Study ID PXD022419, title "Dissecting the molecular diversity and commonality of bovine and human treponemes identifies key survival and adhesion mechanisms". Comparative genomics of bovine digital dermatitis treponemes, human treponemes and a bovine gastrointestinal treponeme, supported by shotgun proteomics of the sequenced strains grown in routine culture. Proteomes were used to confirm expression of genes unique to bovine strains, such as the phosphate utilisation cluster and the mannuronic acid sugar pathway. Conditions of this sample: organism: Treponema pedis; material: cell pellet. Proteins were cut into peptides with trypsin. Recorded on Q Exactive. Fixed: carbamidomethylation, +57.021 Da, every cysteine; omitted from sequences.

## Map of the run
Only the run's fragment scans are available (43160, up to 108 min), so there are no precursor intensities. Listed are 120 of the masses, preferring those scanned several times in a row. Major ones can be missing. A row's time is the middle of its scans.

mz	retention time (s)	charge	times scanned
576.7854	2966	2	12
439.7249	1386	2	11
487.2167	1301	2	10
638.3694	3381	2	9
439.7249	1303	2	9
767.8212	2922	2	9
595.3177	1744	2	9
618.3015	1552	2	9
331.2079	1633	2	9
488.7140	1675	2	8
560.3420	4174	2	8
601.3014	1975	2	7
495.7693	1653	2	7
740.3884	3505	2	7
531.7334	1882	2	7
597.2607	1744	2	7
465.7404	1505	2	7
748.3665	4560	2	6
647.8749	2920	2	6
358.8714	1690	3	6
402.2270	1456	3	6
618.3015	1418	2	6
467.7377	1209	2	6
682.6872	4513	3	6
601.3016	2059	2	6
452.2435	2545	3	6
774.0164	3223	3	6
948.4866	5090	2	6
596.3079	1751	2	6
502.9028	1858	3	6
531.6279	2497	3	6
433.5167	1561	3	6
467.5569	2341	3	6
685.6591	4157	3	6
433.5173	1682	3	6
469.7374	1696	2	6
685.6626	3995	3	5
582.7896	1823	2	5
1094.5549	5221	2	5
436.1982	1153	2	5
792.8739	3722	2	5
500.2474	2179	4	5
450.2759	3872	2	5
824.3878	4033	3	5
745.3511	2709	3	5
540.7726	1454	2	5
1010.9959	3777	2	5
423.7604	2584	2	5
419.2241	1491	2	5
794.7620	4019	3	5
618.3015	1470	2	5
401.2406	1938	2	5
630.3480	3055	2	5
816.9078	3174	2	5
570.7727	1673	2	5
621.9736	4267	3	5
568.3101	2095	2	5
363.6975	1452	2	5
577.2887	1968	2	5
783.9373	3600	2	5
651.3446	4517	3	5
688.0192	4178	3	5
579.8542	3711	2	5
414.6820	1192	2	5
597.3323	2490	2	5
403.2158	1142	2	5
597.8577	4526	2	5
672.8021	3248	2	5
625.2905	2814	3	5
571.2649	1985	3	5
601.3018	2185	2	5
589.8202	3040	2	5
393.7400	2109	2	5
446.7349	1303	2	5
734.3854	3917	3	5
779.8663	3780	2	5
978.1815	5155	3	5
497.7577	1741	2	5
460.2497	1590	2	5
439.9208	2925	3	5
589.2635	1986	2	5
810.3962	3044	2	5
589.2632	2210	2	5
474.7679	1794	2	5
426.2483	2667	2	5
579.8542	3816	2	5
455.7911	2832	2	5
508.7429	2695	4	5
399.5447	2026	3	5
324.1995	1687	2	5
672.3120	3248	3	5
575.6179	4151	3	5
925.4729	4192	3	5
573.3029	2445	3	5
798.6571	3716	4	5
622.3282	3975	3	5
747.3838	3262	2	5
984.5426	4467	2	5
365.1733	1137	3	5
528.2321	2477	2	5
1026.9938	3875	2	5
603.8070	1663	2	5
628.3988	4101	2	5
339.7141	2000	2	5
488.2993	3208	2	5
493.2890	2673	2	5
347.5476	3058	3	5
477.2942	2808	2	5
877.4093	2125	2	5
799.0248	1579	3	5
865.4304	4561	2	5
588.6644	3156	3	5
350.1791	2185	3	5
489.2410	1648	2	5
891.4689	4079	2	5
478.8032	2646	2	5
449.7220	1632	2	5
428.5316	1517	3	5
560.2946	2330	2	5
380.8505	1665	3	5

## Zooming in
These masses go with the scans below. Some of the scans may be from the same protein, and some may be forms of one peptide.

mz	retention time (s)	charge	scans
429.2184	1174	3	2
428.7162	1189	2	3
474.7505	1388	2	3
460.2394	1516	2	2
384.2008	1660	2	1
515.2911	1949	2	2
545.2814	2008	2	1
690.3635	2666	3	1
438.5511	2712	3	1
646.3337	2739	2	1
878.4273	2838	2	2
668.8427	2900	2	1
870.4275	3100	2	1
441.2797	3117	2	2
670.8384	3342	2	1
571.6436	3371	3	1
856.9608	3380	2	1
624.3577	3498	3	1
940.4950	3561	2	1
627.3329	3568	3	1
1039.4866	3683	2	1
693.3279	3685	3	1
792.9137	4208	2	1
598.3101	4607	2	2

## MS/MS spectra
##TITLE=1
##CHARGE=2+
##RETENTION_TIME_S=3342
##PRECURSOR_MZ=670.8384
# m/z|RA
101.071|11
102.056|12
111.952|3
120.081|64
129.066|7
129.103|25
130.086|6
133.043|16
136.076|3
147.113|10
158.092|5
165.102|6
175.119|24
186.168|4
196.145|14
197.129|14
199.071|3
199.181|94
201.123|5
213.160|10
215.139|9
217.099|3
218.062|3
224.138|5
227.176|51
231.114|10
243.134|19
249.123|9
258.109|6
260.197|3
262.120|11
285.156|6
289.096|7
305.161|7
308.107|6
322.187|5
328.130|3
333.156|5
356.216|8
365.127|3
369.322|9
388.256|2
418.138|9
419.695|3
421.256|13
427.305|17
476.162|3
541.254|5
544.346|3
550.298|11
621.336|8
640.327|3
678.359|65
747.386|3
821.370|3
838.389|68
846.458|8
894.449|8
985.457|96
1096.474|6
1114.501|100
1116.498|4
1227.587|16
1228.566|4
Proposed sequence: ILEFCGAEVFR
Confidence in the match: 0.99
From: Arginine--tRNA ligase (argS, S6A824, Treponema pedis)
Peak assignments: {"101.071": "int. GA-CO", "102.056": "immonium E", "120.081": "immonium F", "129.066": "int. GA", "133.043": "immonium C(cam)", "158.092": "y(1)-NH3", "175.119": "y(1)", "199.181": "a(2)", "215.139": "int. LE-CO", "218.062": "int. CG", "227.176": "b(2)", "243.134": "int. LE", "258.109": "int. GAE", "289.096": "int. CGA", "305.161": "y(2)-NH3", "308.107": "int. FC", "322.187": "y(2)", "356.216": "b(3)", "365.127": "int. FCG", "418.138": "int. CGAE", "419.695": "y(7) 2+", "421.256": "y(3)", "550.298": "y(4)", "621.336": "y(5)", "678.359": "y(6)", "821.370": "y(7)-NH3", "838.389": "y(7)", "985.457": "y(8)", "1114.501": "y(9)", "1227.587": "y(10)"}

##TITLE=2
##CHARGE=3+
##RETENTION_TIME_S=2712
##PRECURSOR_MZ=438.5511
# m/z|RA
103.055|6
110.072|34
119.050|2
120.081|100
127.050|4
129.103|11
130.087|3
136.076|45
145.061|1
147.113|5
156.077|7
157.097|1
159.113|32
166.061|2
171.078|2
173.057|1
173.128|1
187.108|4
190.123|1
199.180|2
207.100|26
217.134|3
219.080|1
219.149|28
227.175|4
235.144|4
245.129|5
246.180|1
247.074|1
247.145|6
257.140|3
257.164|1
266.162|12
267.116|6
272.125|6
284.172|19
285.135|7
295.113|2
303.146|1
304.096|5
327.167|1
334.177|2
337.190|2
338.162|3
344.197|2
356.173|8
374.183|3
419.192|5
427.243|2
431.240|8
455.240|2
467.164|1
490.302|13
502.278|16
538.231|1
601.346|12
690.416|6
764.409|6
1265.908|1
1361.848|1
Proposed sequence: FVGDMYVAFHK
Confidence in the match: 0.99
From: Arginine--tRNA ligase (argS, S6A824, Treponema pedis)
Peak assignments: {"110.072": "immonium H", "120.081": "immonium F", "129.103": "y(1)-H2O", "130.087": "y(1)-NH3", "136.076": "immonium Y", "145.061": "int. GD-CO", "147.113": "y(1)", "157.097": "int. VG", "173.057": "int. GD", "219.080": "int. DM-CO", "219.149": "a(2)", "247.074": "int. DM", "247.145": "b(2)", "257.140": "int. FH-CO", "266.162": "y(2)-H2O", "267.116": "int. MY-CO", "272.125": "int. VGD", "284.172": "y(2)", "285.135": "int. FH", "295.113": "int. MY", "304.096": "int. GDM", "334.177": "int. YVA", "356.173": "int. AFH", "419.192": "b(4)", "431.240": "y(3)", "455.240": "int. VAFH", "502.278": "y(4)", "601.346": "y(5)", "764.409": "y(6)"}

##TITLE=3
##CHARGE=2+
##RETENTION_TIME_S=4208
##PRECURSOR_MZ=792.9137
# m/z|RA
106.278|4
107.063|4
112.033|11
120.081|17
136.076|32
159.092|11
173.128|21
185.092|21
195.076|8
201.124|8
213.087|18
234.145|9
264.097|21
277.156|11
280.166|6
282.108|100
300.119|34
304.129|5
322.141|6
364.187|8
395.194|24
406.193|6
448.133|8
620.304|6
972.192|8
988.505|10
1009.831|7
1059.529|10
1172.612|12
Proposed sequence: DPSILASYLYEVSK
Confidence in the match: 0.90
From: Arginine--tRNA ligase (argS, S6A824, Treponema pedis)
Peak assignments: {"136.076": "immonium Y", "173.128": "int. SI-CO", "185.092": "a(2)", "195.076": "b(2)-H2O", "201.124": "int. SI", "213.087": "b(2)", "234.145": "y(2)", "277.156": "int. YL", "282.108": "b(3)-H2O", "300.119": "b(3)", "304.129": "int. ASY-H2O", "322.141": "int. ASY", "364.187": "int. SYL", "395.194": "b(4)-H2O", "988.505": "y(8)", "1059.529": "y(9)", "1172.612": "y(10)"}

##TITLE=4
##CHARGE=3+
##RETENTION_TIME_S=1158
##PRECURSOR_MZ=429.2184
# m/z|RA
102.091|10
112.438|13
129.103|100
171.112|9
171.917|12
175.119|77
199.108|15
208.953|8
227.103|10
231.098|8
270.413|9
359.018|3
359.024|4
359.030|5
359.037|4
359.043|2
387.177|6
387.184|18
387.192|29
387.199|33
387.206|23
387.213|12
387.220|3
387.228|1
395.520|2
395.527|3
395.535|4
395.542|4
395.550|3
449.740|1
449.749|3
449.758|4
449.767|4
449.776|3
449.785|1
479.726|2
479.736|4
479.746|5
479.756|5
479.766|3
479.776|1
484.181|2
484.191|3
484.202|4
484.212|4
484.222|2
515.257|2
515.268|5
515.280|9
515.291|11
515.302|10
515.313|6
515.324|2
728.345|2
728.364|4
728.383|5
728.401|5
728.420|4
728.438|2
Proposed sequence: TPETENVKPDR
Confidence in the match: 0.98
From: Arginine--tRNA ligase (argS, S6A824, Treponema pedis)
Peak assignments: {"171.112": "a(2)", "175.119": "y(1)", "199.108": "b(2)", "387.199": "y(3)", "395.535": "y(10) 3+", "479.756": "y(8) 2+", "515.291": "y(4)", "728.401": "y(6)"}

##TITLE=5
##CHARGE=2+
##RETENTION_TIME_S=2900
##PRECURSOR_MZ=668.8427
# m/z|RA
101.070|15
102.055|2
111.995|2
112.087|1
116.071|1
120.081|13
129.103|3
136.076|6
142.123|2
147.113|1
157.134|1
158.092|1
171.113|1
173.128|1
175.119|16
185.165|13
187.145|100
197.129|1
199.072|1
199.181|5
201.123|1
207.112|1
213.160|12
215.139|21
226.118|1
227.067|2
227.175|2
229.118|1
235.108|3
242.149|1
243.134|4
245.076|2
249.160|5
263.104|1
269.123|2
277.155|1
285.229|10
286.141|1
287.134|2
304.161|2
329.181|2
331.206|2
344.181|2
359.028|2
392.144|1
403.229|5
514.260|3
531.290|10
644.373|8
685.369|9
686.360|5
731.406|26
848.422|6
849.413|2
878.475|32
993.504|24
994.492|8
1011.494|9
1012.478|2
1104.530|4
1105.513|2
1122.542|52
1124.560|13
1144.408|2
Proposed sequence: TLEDFSIQVER
Confidence in the match: 0.99
From: Arginine--tRNA ligase (argS, S6A824, Treponema pedis)
Peak assignments: {"101.070": "immonium Q", "102.055": "immonium E", "112.087": "immonium R-NH3", "120.081": "immonium F", "158.092": "y(1)-NH3", "173.128": "int. SI-CO", "175.119": "y(1)", "187.145": "a(2)", "197.129": "b(2)-H2O", "201.123": "int. SI", "207.112": "int. FS-CO", "215.139": "b(2)", "227.067": "int. ED-H2O", "229.118": "int. VE", "235.108": "int. FS", "242.149": "int. IQ", "243.134": "int. LE", "245.076": "int. ED", "263.104": "int. DF", "287.134": "y(2)-NH3", "304.161": "y(2)", "329.181": "int. SIQ", "344.181": "b(3)", "392.144": "int. EDF", "403.229": "y(3)", "514.260": "y(4)-NH3", "531.290": "y(4)", "644.373": "y(5)", "731.406": "y(6)", "878.475": "y(7)", "993.504": "y(8)", "1104.530": "y(9)-H2O", "1105.513": "y(9)-NH3", "1122.542": "y(9)"}

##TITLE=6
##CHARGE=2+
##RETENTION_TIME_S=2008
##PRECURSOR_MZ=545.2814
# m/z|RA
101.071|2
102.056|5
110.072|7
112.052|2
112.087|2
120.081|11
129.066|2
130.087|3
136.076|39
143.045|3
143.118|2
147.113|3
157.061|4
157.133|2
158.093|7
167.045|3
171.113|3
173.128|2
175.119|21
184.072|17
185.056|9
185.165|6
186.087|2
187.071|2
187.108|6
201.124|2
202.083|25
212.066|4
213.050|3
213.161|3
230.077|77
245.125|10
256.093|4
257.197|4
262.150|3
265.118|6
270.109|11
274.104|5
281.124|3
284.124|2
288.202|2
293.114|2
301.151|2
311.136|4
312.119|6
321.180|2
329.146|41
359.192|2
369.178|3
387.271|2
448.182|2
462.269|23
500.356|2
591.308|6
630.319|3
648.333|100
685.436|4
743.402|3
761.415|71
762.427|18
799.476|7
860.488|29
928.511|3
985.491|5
Proposed sequence: NDVLGESISR
Confidence in the match: 0.99
From: Arginine--tRNA ligase (argS, S6A824, Treponema pedis)
Peak assignments: {"102.056": "immonium E", "112.087": "immonium R-NH3", "143.118": "int. LG-CO", "158.093": "y(1)-NH3", "171.113": "int. LG", "173.128": "int. SI-CO", "175.119": "y(1)", "185.165": "int. VL-CO", "187.071": "int. GE", "201.124": "int. SI", "202.083": "a(2)", "212.066": "b(2)-H2O", "213.050": "b(2)-NH3", "213.161": "int. VL", "230.077": "b(2)", "245.125": "y(2)-NH3", "256.093": "int. GES-H2O", "262.150": "y(2)", "274.104": "int. GES", "301.151": "a(3)", "311.136": "b(3)-H2O", "312.119": "b(3)-NH3", "329.146": "b(3)", "462.269": "y(4)", "591.308": "y(5)", "630.319": "y(6)-H2O", "648.333": "y(6)", "743.402": "y(7)-H2O", "761.415": "y(7)", "860.488": "y(8)"}

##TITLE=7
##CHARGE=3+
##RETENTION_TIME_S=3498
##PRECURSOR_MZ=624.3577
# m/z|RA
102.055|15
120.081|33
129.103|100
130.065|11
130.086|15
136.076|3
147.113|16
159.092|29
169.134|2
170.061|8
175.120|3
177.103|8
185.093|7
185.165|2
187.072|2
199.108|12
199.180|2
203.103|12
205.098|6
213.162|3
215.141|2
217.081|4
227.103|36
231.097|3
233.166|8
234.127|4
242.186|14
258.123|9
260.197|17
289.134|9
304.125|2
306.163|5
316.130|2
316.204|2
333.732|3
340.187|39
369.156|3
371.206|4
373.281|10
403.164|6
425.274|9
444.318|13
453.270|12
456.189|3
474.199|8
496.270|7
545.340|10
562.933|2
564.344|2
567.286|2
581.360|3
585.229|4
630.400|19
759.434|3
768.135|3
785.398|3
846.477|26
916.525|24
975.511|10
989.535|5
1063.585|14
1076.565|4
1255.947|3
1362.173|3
Proposed sequence: LKPELLTTESEWALLK
Confidence in the match: 0.99
From: Arginine--tRNA ligase (argS, S6A824, Treponema pedis)
Peak assignments: {"102.055": "immonium E", "129.103": "y(1)-H2O", "130.086": "y(1)-NH3", "147.113": "y(1)", "159.092": "immonium W", "242.186": "b(2)", "260.197": "y(2)", "340.187": "int. PEL", "371.206": "int. WAL", "373.281": "y(3)", "403.164": "int. SEW", "444.318": "y(4)", "453.270": "int. PELL", "474.199": "int. SEWA", "564.344": "b(5)-NH3", "581.360": "b(5)", "630.400": "y(5)", "759.434": "y(6)", "846.477": "y(7)", "975.511": "y(8)", "1076.565": "y(9)"}

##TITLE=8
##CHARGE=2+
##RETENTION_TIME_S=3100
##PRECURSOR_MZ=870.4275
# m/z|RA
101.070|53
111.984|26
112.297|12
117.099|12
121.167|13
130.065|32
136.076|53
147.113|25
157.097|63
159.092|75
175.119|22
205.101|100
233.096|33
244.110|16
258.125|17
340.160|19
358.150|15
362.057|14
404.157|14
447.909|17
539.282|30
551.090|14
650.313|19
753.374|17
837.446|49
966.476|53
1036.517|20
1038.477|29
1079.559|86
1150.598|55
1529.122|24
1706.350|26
Proposed sequence: TMNGWAIEGIQQTYK
Confidence in the match: 0.99
From: Arginine--tRNA ligase (argS, S6A824, Treponema pedis)
Peak assignments: {"101.070": "immonium Q", "136.076": "immonium Y", "147.113": "y(1)", "159.092": "immonium W", "205.101": "a(2)", "233.096": "b(2)", "358.150": "int. NGW", "404.157": "b(4)", "539.282": "y(4)", "650.313": "y(5)-NH3", "837.446": "y(7)", "966.476": "y(8)", "1079.559": "y(9)", "1150.598": "y(10)"}

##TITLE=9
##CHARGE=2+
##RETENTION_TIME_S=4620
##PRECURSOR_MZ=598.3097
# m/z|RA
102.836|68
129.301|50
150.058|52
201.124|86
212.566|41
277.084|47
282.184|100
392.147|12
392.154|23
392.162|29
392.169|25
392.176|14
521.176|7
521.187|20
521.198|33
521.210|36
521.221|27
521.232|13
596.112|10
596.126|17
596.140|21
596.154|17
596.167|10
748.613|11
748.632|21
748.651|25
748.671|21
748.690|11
Proposed sequence: LSVIPFM[+15.9949]EIM
Confidence in the match: 0.40
From: Arginine--tRNA ligase (argS, S6A824, Treponema pedis), if the peptide is right
Peak assignments: {"150.058": "y(1)", "201.124": "b(2)", "282.184": "b(3)-H2O", "392.162": "int. PFM[+15.9949]", "521.210": "y(4)-H2O"}

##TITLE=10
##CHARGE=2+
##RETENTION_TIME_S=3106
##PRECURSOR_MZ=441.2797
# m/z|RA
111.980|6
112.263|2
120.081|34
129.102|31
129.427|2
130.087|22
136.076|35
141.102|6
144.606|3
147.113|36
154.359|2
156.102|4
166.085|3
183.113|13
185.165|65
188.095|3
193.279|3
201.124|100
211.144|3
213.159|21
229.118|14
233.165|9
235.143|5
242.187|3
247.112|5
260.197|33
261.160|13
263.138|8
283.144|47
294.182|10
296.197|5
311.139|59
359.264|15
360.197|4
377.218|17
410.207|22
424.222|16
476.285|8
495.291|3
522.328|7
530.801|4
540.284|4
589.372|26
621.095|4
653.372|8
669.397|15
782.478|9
Proposed sequence: VLFYVLK
Confidence in the match: 0.99
From: Arginine--tRNA ligase (argS, S6A824, Treponema pedis)
Peak assignments: {"120.081": "immonium F", "129.102": "y(1)-H2O", "130.087": "y(1)-NH3", "136.076": "immonium Y", "147.113": "y(1)", "185.165": "a(2)", "213.159": "b(2)", "242.187": "y(2)-H2O", "260.197": "y(2)", "359.264": "y(3)", "410.207": "int. FYV", "424.222": "int. LFY", "522.328": "y(4)", "669.397": "y(5)", "782.478": "y(6)"}

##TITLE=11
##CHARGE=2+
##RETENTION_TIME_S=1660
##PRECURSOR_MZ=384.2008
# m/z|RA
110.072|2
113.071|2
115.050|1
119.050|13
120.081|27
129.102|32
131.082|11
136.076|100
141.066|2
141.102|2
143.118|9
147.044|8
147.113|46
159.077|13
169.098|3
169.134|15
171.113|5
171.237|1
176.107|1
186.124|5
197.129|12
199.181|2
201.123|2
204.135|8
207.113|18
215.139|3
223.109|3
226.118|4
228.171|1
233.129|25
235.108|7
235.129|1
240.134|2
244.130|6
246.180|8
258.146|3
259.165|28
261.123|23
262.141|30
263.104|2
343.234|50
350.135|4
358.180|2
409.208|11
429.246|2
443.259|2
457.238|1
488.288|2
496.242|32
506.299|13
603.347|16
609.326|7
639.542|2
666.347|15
Proposed sequence: TGISFDK
Confidence in the match: 0.99
From: Arginine--tRNA ligase (argS, S6A824, Treponema pedis)
Peak assignments: {"120.081": "immonium F", "129.102": "y(1)-H2O", "131.082": "a(2)", "141.066": "b(2)-H2O", "147.113": "y(1)", "159.077": "b(2)", "240.134": "int. GIS-H2O", "244.130": "y(2)-H2O", "258.146": "int. GIS", "262.141": "y(2)", "350.135": "int. SFD", "409.208": "y(3)", "496.242": "y(4)", "609.326": "y(5)", "666.347": "y(6)"}

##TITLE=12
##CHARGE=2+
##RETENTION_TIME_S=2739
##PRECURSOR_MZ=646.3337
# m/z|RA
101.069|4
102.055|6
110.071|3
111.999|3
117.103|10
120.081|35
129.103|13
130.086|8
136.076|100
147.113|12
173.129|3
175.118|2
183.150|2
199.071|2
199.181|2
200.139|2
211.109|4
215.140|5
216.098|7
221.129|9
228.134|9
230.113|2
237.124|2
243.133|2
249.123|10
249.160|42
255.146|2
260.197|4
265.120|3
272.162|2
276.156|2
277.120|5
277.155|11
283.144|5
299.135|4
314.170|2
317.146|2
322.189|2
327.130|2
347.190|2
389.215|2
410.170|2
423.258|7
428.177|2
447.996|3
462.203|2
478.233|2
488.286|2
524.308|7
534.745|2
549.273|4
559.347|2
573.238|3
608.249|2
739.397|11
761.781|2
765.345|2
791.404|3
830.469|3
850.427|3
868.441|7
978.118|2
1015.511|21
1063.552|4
Proposed sequence: LYFESQTYLK
Confidence in the match: 0.99
From: Arginine--tRNA ligase (argS, S6A824, Treponema pedis)
Peak assignments: {"101.069": "immonium Q", "102.055": "immonium E", "120.081": "immonium F", "129.103": "y(1)-H2O", "130.086": "y(1)-NH3", "136.076": "immonium Y", "147.113": "y(1)", "216.098": "int. SQ", "230.113": "int. QT", "237.124": "int. TY-CO", "249.123": "int. FE-CO", "249.160": "a(2)", "260.197": "y(2)", "265.120": "int. TY", "277.120": "int. FE", "277.155": "b(2)", "299.135": "int. SQT-H2O", "317.146": "int. SQT", "423.258": "y(3)", "524.308": "y(4)", "739.397": "y(6)", "850.427": "y(7)-H2O", "868.441": "y(7)", "1015.511": "y(8)"}

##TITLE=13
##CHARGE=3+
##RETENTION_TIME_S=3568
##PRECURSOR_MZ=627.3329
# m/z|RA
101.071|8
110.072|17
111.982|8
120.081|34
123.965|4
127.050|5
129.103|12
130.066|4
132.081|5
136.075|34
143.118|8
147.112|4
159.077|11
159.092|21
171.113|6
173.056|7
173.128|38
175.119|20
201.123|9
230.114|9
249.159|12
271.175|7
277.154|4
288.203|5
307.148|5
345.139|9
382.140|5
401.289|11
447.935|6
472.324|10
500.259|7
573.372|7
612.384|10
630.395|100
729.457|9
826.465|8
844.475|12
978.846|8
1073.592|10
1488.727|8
Proposed sequence: GDGTSLYITQDVGTAILR
Confidence in the match: 0.99
From: Arginine--tRNA ligase (argS, S6A824, Treponema pedis)
Peak assignments: {"101.071": "immonium Q", "136.075": "immonium Y", "159.077": "int. GT", "173.056": "b(2)", "173.128": "int. SL-CO", "175.119": "y(1)", "201.123": "int. SL", "230.114": "int. TQ", "249.159": "int. LY-CO", "271.175": "y(2)-NH3", "277.154": "int. LY", "288.203": "y(2)", "345.139": "int. TQD", "401.289": "y(3)", "472.324": "y(4)", "573.372": "y(5)", "612.384": "y(6)-H2O", "630.395": "y(6)", "729.457": "y(7)", "1073.592": "y(10)"}

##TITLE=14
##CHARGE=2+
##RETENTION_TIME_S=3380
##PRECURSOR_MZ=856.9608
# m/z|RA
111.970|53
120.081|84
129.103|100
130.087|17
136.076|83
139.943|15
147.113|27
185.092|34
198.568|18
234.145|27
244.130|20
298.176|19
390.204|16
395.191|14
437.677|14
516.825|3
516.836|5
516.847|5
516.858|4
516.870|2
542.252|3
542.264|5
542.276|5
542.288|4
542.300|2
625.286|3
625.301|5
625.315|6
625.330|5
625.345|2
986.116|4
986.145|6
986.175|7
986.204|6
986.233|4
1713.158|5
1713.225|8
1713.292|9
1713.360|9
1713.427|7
Proposed sequence: KDPSILASYLYEVSK
Confidence in the match: 0.90
From: Arginine--tRNA ligase (argS, S6A824, Treponema pedis)
Peak assignments: {"129.103": "y(1)-H2O", "130.087": "y(1)-NH3", "136.076": "immonium Y", "147.113": "y(1)", "234.145": "y(2)", "244.130": "b(2)", "298.176": "int. PSI", "625.315": "y(5)"}

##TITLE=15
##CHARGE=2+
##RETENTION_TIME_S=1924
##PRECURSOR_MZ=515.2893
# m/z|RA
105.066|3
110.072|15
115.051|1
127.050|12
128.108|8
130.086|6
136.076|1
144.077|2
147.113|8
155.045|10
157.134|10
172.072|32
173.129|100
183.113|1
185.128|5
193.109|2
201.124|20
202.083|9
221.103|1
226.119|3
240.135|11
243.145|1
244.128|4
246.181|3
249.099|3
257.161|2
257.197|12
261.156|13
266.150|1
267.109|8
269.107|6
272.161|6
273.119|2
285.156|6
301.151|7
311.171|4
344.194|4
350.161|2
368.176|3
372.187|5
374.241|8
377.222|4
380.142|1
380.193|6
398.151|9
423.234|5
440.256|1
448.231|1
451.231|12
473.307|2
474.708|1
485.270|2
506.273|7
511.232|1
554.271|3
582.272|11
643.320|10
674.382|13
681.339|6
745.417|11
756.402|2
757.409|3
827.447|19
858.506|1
Proposed sequence: GNLASNVLNK
Confidence in the match: 0.99
From: Arginine--tRNA ligase (argS, S6A824, Treponema pedis)
Peak assignments: {"130.086": "y(1)-NH3", "144.077": "a(2)", "147.113": "y(1)", "155.045": "b(2)-NH3", "172.072": "b(2)", "243.145": "y(2)-H2O", "244.128": "y(2)-NH3", "257.161": "a(3)", "261.156": "y(2)", "272.161": "int. LAS", "273.119": "int. ASN", "285.156": "b(3)", "301.151": "int. SNV", "372.187": "int. ASNV", "374.241": "y(3)", "473.307": "y(4)", "674.382": "y(6)", "745.417": "y(7)", "858.506": "y(8)"}

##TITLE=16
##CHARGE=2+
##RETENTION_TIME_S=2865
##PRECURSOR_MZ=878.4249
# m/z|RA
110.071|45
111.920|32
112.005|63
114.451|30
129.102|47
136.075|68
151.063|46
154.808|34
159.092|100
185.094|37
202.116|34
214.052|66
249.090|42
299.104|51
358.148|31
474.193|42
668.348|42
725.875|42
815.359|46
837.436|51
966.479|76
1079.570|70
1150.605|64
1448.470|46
Against scan 8, the neutral mass is about 15.99 Da heavier. Recurring here: scan 8's y(7), y(8), y(9) and y(10). Shifted by that mass: that scan's b(2) to 249.090.
Proposed sequence: TM[+15.9949]NGWAIEGIQQTYK
Confidence in the match: 0.90
From: Arginine--tRNA ligase (argS, S6A824, Treponema pedis)
Peak assignments: {"129.102": "y(1)-H2O", "136.075": "immonium Y", "159.092": "immonium W", "249.090": "b(2)", "358.148": "int. NGW", "837.436": "y(7)", "966.479": "y(8)", "1079.570": "y(9)", "1150.605": "y(10)"}

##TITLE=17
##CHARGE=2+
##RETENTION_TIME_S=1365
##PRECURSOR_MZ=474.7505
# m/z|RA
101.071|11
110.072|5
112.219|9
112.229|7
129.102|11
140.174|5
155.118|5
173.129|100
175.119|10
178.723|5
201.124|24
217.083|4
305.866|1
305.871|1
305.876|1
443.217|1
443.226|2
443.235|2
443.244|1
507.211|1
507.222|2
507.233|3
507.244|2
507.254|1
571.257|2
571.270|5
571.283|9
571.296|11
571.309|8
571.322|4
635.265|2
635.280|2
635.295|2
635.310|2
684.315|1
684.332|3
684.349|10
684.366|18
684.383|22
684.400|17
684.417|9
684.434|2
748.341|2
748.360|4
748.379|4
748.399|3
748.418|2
Proposed sequence: TVLQNAM[+15.9949]R
Confidence in the match: 0.95
From: Arginine--tRNA ligase (argS, S6A824, Treponema pedis)
Peak assignments: {"101.071": "immonium Q", "173.129": "a(2)", "175.119": "y(1)", "201.124": "b(2)", "443.235": "y(4)-CH4SO", "507.233": "y(4)", "571.296": "y(5)-CH4SO", "635.295": "y(5)", "684.383": "y(6)-CH4SO", "748.379": "y(6)"}

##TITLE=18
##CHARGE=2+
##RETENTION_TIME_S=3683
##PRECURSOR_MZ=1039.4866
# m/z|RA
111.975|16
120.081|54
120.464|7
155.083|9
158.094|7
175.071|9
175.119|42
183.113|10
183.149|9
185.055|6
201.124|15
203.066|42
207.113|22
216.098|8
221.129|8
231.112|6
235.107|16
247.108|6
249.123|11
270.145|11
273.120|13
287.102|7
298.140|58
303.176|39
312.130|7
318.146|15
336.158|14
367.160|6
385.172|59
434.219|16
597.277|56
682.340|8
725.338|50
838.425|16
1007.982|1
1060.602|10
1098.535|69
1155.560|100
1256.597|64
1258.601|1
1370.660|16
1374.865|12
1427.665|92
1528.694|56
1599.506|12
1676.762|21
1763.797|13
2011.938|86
Proposed sequence: DSLSFTGNTGPYLQYMGAR
Confidence in the match: 0.99
From: Arginine--tRNA ligase (argS, S6A824, Treponema pedis)
Peak assignments: {"120.081": "immonium F", "155.083": "int. GP", "158.094": "y(1)-NH3", "175.071": "a(2)", "175.119": "y(1)", "183.113": "int. SL-H2O", "185.055": "b(2)-H2O", "201.124": "int. SL", "203.066": "b(2)", "207.113": "int. SF-CO", "216.098": "int. NT", "221.129": "int. FT-CO", "231.112": "int. FT-H2O", "235.107": "int. SF", "249.123": "int. FT", "273.120": "int. TGN", "298.140": "b(3)-H2O", "303.176": "y(3)", "318.146": "int. GPY", "385.172": "b(4)-H2O", "434.219": "y(4)", "597.277": "y(5)", "725.338": "y(6)", "838.425": "y(7)", "1098.535": "y(9)", "1155.560": "y(10)", "1256.597": "y(11)", "1370.660": "y(12)", "1427.665": "y(13)", "1528.694": "y(14)"}

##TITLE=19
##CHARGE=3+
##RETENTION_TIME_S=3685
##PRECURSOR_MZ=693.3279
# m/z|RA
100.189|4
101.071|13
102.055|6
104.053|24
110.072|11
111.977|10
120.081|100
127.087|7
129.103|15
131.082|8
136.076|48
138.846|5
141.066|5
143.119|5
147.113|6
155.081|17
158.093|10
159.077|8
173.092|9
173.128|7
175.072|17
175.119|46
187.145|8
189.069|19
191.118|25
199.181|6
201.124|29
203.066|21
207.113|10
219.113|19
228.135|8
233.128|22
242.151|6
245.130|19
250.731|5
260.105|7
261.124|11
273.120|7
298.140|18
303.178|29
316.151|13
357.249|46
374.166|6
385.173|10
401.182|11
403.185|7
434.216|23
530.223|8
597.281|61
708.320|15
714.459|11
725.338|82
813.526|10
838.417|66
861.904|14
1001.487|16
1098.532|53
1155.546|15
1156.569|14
The same neutral mass as scan 18, in a different charge state and at about the same time. Recurring here: scan 18's y(1), y(3), y(4), y(5), y(6), y(7), y(9) and y(10).
Proposed sequence: DSLSFTGNTGPYLQYMGAR
Confidence in the match: 0.99
From: Arginine--tRNA ligase (argS, S6A824, Treponema pedis)
Peak assignments: {"101.071": "immonium Q", "104.053": "immonium M", "120.081": "immonium F", "127.087": "int. GP-CO", "131.082": "int. TG-CO", "136.076": "immonium Y", "141.066": "int. TG-H2O", "155.081": "int. GP", "158.093": "y(1)-NH3", "159.077": "int. TG", "173.128": "int. SL-CO", "175.072": "a(2)", "175.119": "y(1)", "189.069": "int. MG", "201.124": "int. SL", "203.066": "b(2)", "233.128": "int. PY-CO", "242.151": "int. LQ", "260.105": "int. MGA", "261.124": "int. PY", "273.120": "int. TGN", "298.140": "b(3)-H2O", "303.178": "y(3)", "316.151": "b(3)", "374.166": "int. TGNT", "385.173": "b(4)-H2O", "403.185": "b(4)", "434.216": "y(4)", "597.281": "y(5)", "708.320": "b(7)", "725.338": "y(6)", "838.417": "y(7)", "1001.487": "y(8)", "1098.532": "y(9)", "1155.546": "y(10)"}

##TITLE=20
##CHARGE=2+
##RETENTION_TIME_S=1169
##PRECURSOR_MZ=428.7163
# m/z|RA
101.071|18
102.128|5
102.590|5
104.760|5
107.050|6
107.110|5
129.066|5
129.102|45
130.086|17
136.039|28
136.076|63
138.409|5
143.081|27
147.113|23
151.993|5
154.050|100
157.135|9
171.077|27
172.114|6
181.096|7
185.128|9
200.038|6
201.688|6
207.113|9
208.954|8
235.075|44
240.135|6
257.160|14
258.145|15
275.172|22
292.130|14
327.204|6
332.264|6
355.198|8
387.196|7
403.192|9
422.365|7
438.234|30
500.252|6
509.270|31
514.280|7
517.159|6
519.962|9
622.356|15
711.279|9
Proposed sequence: SM[+15.9949]IAYQK
Confidence in the match: 0.99
From: Arginine--tRNA ligase (argS, S6A824, Treponema pedis)
Peak assignments: {"101.071": "immonium Q", "129.102": "y(1)-H2O", "130.086": "y(1)-NH3", "136.076": "immonium Y", "147.113": "y(1)", "171.077": "b(2)-CH4SO", "235.075": "b(2)", "257.160": "y(2)-H2O", "258.145": "y(2)-NH3", "275.172": "y(2)", "355.198": "b(4)-CH4SO", "438.234": "y(3)", "509.270": "y(4)", "622.356": "y(5)"}

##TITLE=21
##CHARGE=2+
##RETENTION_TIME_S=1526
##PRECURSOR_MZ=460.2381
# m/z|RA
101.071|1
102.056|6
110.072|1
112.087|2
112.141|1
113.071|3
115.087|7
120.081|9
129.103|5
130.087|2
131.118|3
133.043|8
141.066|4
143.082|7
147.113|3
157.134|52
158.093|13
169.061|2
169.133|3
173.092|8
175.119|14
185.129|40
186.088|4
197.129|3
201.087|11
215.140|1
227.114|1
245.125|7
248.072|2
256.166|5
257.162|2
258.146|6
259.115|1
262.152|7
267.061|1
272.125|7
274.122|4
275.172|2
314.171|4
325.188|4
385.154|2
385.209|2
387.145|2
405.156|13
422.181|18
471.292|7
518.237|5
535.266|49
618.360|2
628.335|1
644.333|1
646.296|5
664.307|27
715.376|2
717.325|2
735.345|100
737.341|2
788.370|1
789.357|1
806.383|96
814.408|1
Proposed sequence: IAAELCSR
Confidence in the match: 0.99
From: Arginine--tRNA ligase (argS, S6A824, Treponema pedis)
Peak assignments: {"102.056": "immonium E", "112.087": "immonium R-NH3", "115.087": "int. AA-CO", "133.043": "immonium C(cam)", "143.082": "int. AA", "157.134": "a(2)", "158.093": "y(1)-NH3", "173.092": "int. AE-CO", "175.119": "y(1)", "185.129": "b(2)", "201.087": "int. AE", "245.125": "y(2)-NH3", "248.072": "int. CS", "256.166": "b(3)", "262.152": "y(2)", "272.125": "int. AAE", "274.122": "int. LC", "314.171": "int. AEL", "385.209": "b(4)", "405.156": "y(3)-NH3", "422.181": "y(3)", "518.237": "y(4)-NH3", "535.266": "y(4)", "646.296": "y(5)-H2O", "664.307": "y(5)", "735.345": "y(6)", "788.370": "y(7)-H2O", "789.357": "y(7)-NH3", "806.383": "y(7)"}

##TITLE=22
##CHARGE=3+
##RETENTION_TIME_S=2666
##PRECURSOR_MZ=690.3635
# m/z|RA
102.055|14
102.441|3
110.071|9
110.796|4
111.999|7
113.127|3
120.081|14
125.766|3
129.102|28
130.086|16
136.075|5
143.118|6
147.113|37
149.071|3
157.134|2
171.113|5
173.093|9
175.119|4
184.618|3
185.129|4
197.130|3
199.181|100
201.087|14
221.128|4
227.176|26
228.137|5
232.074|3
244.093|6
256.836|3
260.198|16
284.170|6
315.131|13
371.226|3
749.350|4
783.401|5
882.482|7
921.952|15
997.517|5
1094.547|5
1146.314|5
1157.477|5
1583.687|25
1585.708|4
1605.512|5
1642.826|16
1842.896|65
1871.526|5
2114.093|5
Proposed sequence: IIAENLNAIRPDACEEIK
Confidence in the match: 0.90
From: Arginine--tRNA ligase (argS, S6A824, Treponema pedis)
Peak assignments: {"102.055": "immonium E", "129.102": "y(1)-H2O", "130.086": "y(1)-NH3", "147.113": "y(1)", "157.134": "int. IA-CO", "173.093": "int. AE-CO", "185.129": "int. IA", "199.181": "a(2)", "201.087": "int. AE", "227.176": "b(2)", "232.074": "int. AC", "244.093": "int. EN", "260.198": "y(2)", "315.131": "int. AEN", "371.226": "y(3)-H2O", "749.350": "y(6)", "921.952": "y(16) 2+", "1642.826": "y(14)", "1842.896": "y(16)"}

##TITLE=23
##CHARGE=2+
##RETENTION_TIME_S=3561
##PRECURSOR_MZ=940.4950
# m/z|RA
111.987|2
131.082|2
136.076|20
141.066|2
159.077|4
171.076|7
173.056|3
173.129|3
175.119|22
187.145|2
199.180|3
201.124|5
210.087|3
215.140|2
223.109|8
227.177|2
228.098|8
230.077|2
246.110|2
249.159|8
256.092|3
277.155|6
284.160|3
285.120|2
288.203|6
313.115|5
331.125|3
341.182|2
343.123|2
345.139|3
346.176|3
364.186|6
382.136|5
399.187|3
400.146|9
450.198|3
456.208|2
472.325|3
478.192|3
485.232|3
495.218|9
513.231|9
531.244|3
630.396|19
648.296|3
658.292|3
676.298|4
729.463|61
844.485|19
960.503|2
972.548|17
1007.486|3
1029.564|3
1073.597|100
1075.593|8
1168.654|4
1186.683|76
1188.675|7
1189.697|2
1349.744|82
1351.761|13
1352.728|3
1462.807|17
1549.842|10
The same neutral mass as scan 13, at another charge and at about the same time. Recurring here: that scan's b(2), y(1), y(2), y(4), y(6), y(7) and y(10).
Proposed sequence: GDGTSLYITQDVGTAILR
Confidence in the match: 0.99
From: Arginine--tRNA ligase (argS, S6A824, Treponema pedis)
Peak assignments: {"131.082": "int. GT-CO", "136.076": "immonium Y", "141.066": "int. GT-H2O", "159.077": "int. GT", "173.056": "b(2)", "173.129": "int. SL-CO", "175.119": "y(1)", "187.145": "int. IT-CO", "199.180": "int. IL-CO", "201.124": "int. SL", "215.140": "int. IT", "227.177": "int. IL", "228.098": "int. GTS-H2O", "230.077": "b(3)", "246.110": "int. GTS", "249.159": "int. LY-CO", "277.155": "int. LY", "288.203": "y(2)", "313.115": "b(4)-H2O", "331.125": "b(4)", "345.139": "int. TQD", "346.176": "int. SLY-H2O", "364.186": "int. SLY", "400.146": "b(5)-H2O", "472.325": "y(4)", "513.231": "b(6)-H2O", "531.244": "b(6)", "630.396": "y(6)", "676.298": "b(7)-H2O", "729.463": "y(7)", "844.485": "y(8)", "972.548": "y(9)", "1073.597": "y(10)", "1186.683": "y(11)", "1349.744": "y(12)"}

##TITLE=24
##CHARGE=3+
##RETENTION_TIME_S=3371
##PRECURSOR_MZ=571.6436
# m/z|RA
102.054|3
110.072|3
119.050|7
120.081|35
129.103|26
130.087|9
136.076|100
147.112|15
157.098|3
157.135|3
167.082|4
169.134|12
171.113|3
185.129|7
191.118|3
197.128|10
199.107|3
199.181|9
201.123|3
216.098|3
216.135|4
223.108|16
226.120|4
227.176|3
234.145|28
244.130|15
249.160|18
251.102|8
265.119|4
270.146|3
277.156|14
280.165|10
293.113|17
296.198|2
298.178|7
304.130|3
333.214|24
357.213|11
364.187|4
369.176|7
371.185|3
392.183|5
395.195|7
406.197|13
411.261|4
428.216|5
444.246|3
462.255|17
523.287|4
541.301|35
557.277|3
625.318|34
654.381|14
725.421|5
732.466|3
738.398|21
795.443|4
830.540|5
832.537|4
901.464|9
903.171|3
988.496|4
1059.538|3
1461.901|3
Same neutral mass as scan 14, at another charge and at about the same time. Recurring here: scan 14's b(2), y(1), y(2) and y(5).
Proposed sequence: KDPSILASYLYEVSK
Confidence in the match: 0.99
From: Arginine--tRNA ligase (argS, S6A824, Treponema pedis)
Peak assignments: {"102.054": "immonium E", "129.103": "y(1)-H2O", "130.087": "y(1)-NH3", "136.076": "immonium Y", "147.112": "y(1)", "157.135": "int. LA-CO", "185.129": "int. LA", "199.181": "int. IL-CO", "201.123": "int. SI", "216.135": "a(2)", "223.108": "int. SY-CO", "226.120": "b(2)-H2O", "227.176": "int. IL", "234.145": "y(2)", "244.130": "b(2)", "249.160": "int. YL-CO", "251.102": "int. SY", "265.119": "int. YE-CO", "277.156": "int. YL", "280.165": "int. PSI-H2O", "293.113": "int. YE", "298.178": "int. PSI", "333.214": "y(3)", "364.187": "int. SYL", "392.183": "int. YEV", "406.197": "int. LYE", "411.261": "int. PSIL", "428.216": "b(4)", "444.246": "y(4)-H2O", "462.255": "y(4)", "523.287": "b(5)-H2O", "541.301": "b(5)", "625.318": "y(5)", "654.381": "b(6)", "725.421": "b(7)", "738.398": "y(6)", "901.464": "y(7)", "988.496": "y(8)", "1059.538": "y(9)"}

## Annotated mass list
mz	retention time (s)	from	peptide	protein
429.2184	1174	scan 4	TPETENVKPDR	argS
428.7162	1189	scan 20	SM[+15.9949]IAYQK	argS
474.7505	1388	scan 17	TVLQNAM[+15.9949]R	argS
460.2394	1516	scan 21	IAAELCSR	argS
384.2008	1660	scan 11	TGISFDK	argS
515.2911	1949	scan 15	GNLASNVLNK	argS
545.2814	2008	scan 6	NDVLGESISR	argS
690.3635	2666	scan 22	IIAENLNAIRPDACEEIK	argS
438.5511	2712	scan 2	FVGDMYVAFHK	argS
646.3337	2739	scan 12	LYFESQTYLK	argS
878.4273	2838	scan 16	TM[+15.9949]NGWAIEGIQQTYK	argS
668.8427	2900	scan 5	TLEDFSIQVER	argS
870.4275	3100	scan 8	TMNGWAIEGIQQTYK	argS
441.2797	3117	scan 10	VLFYVLK	argS
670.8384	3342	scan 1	ILEFCGAEVFR	argS
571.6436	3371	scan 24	KDPSILASYLYEVSK	argS
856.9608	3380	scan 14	KDPSILASYLYEVSK	argS
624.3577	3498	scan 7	LKPELLTTESEWALLK	argS
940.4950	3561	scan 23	GDGTSLYITQDVGTAILR	argS
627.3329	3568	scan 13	GDGTSLYITQDVGTAILR	argS
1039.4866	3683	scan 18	DSLSFTGNTGPYLQYMGAR	argS
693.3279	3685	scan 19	DSLSFTGNTGPYLQYMGAR	argS
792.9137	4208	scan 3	DPSILASYLYEVSK	argS
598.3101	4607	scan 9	LSVIPFM[+15.9949]EIM (only a guess)	argS, if the peptide is right

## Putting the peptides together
- Scans 1, 2, 3, 4, 5, 6, 7, 8, 10, 11, 12, 13, 14, 15, 16, 17, 18, 19, 20, 21, 22, 23 and 24: 19 peptides of Arginine--tRNA ligase (argS, S6A824, Treponema pedis). These scans cover residues 11-28, 63-70, 97-106, 145-165, 179-185, 191-212, 246-260, 262-278, 317-334, 357-363, 456-474, 496-522, 527-541 and 573-580 of its 590 residues. Scan 9 may belong here too.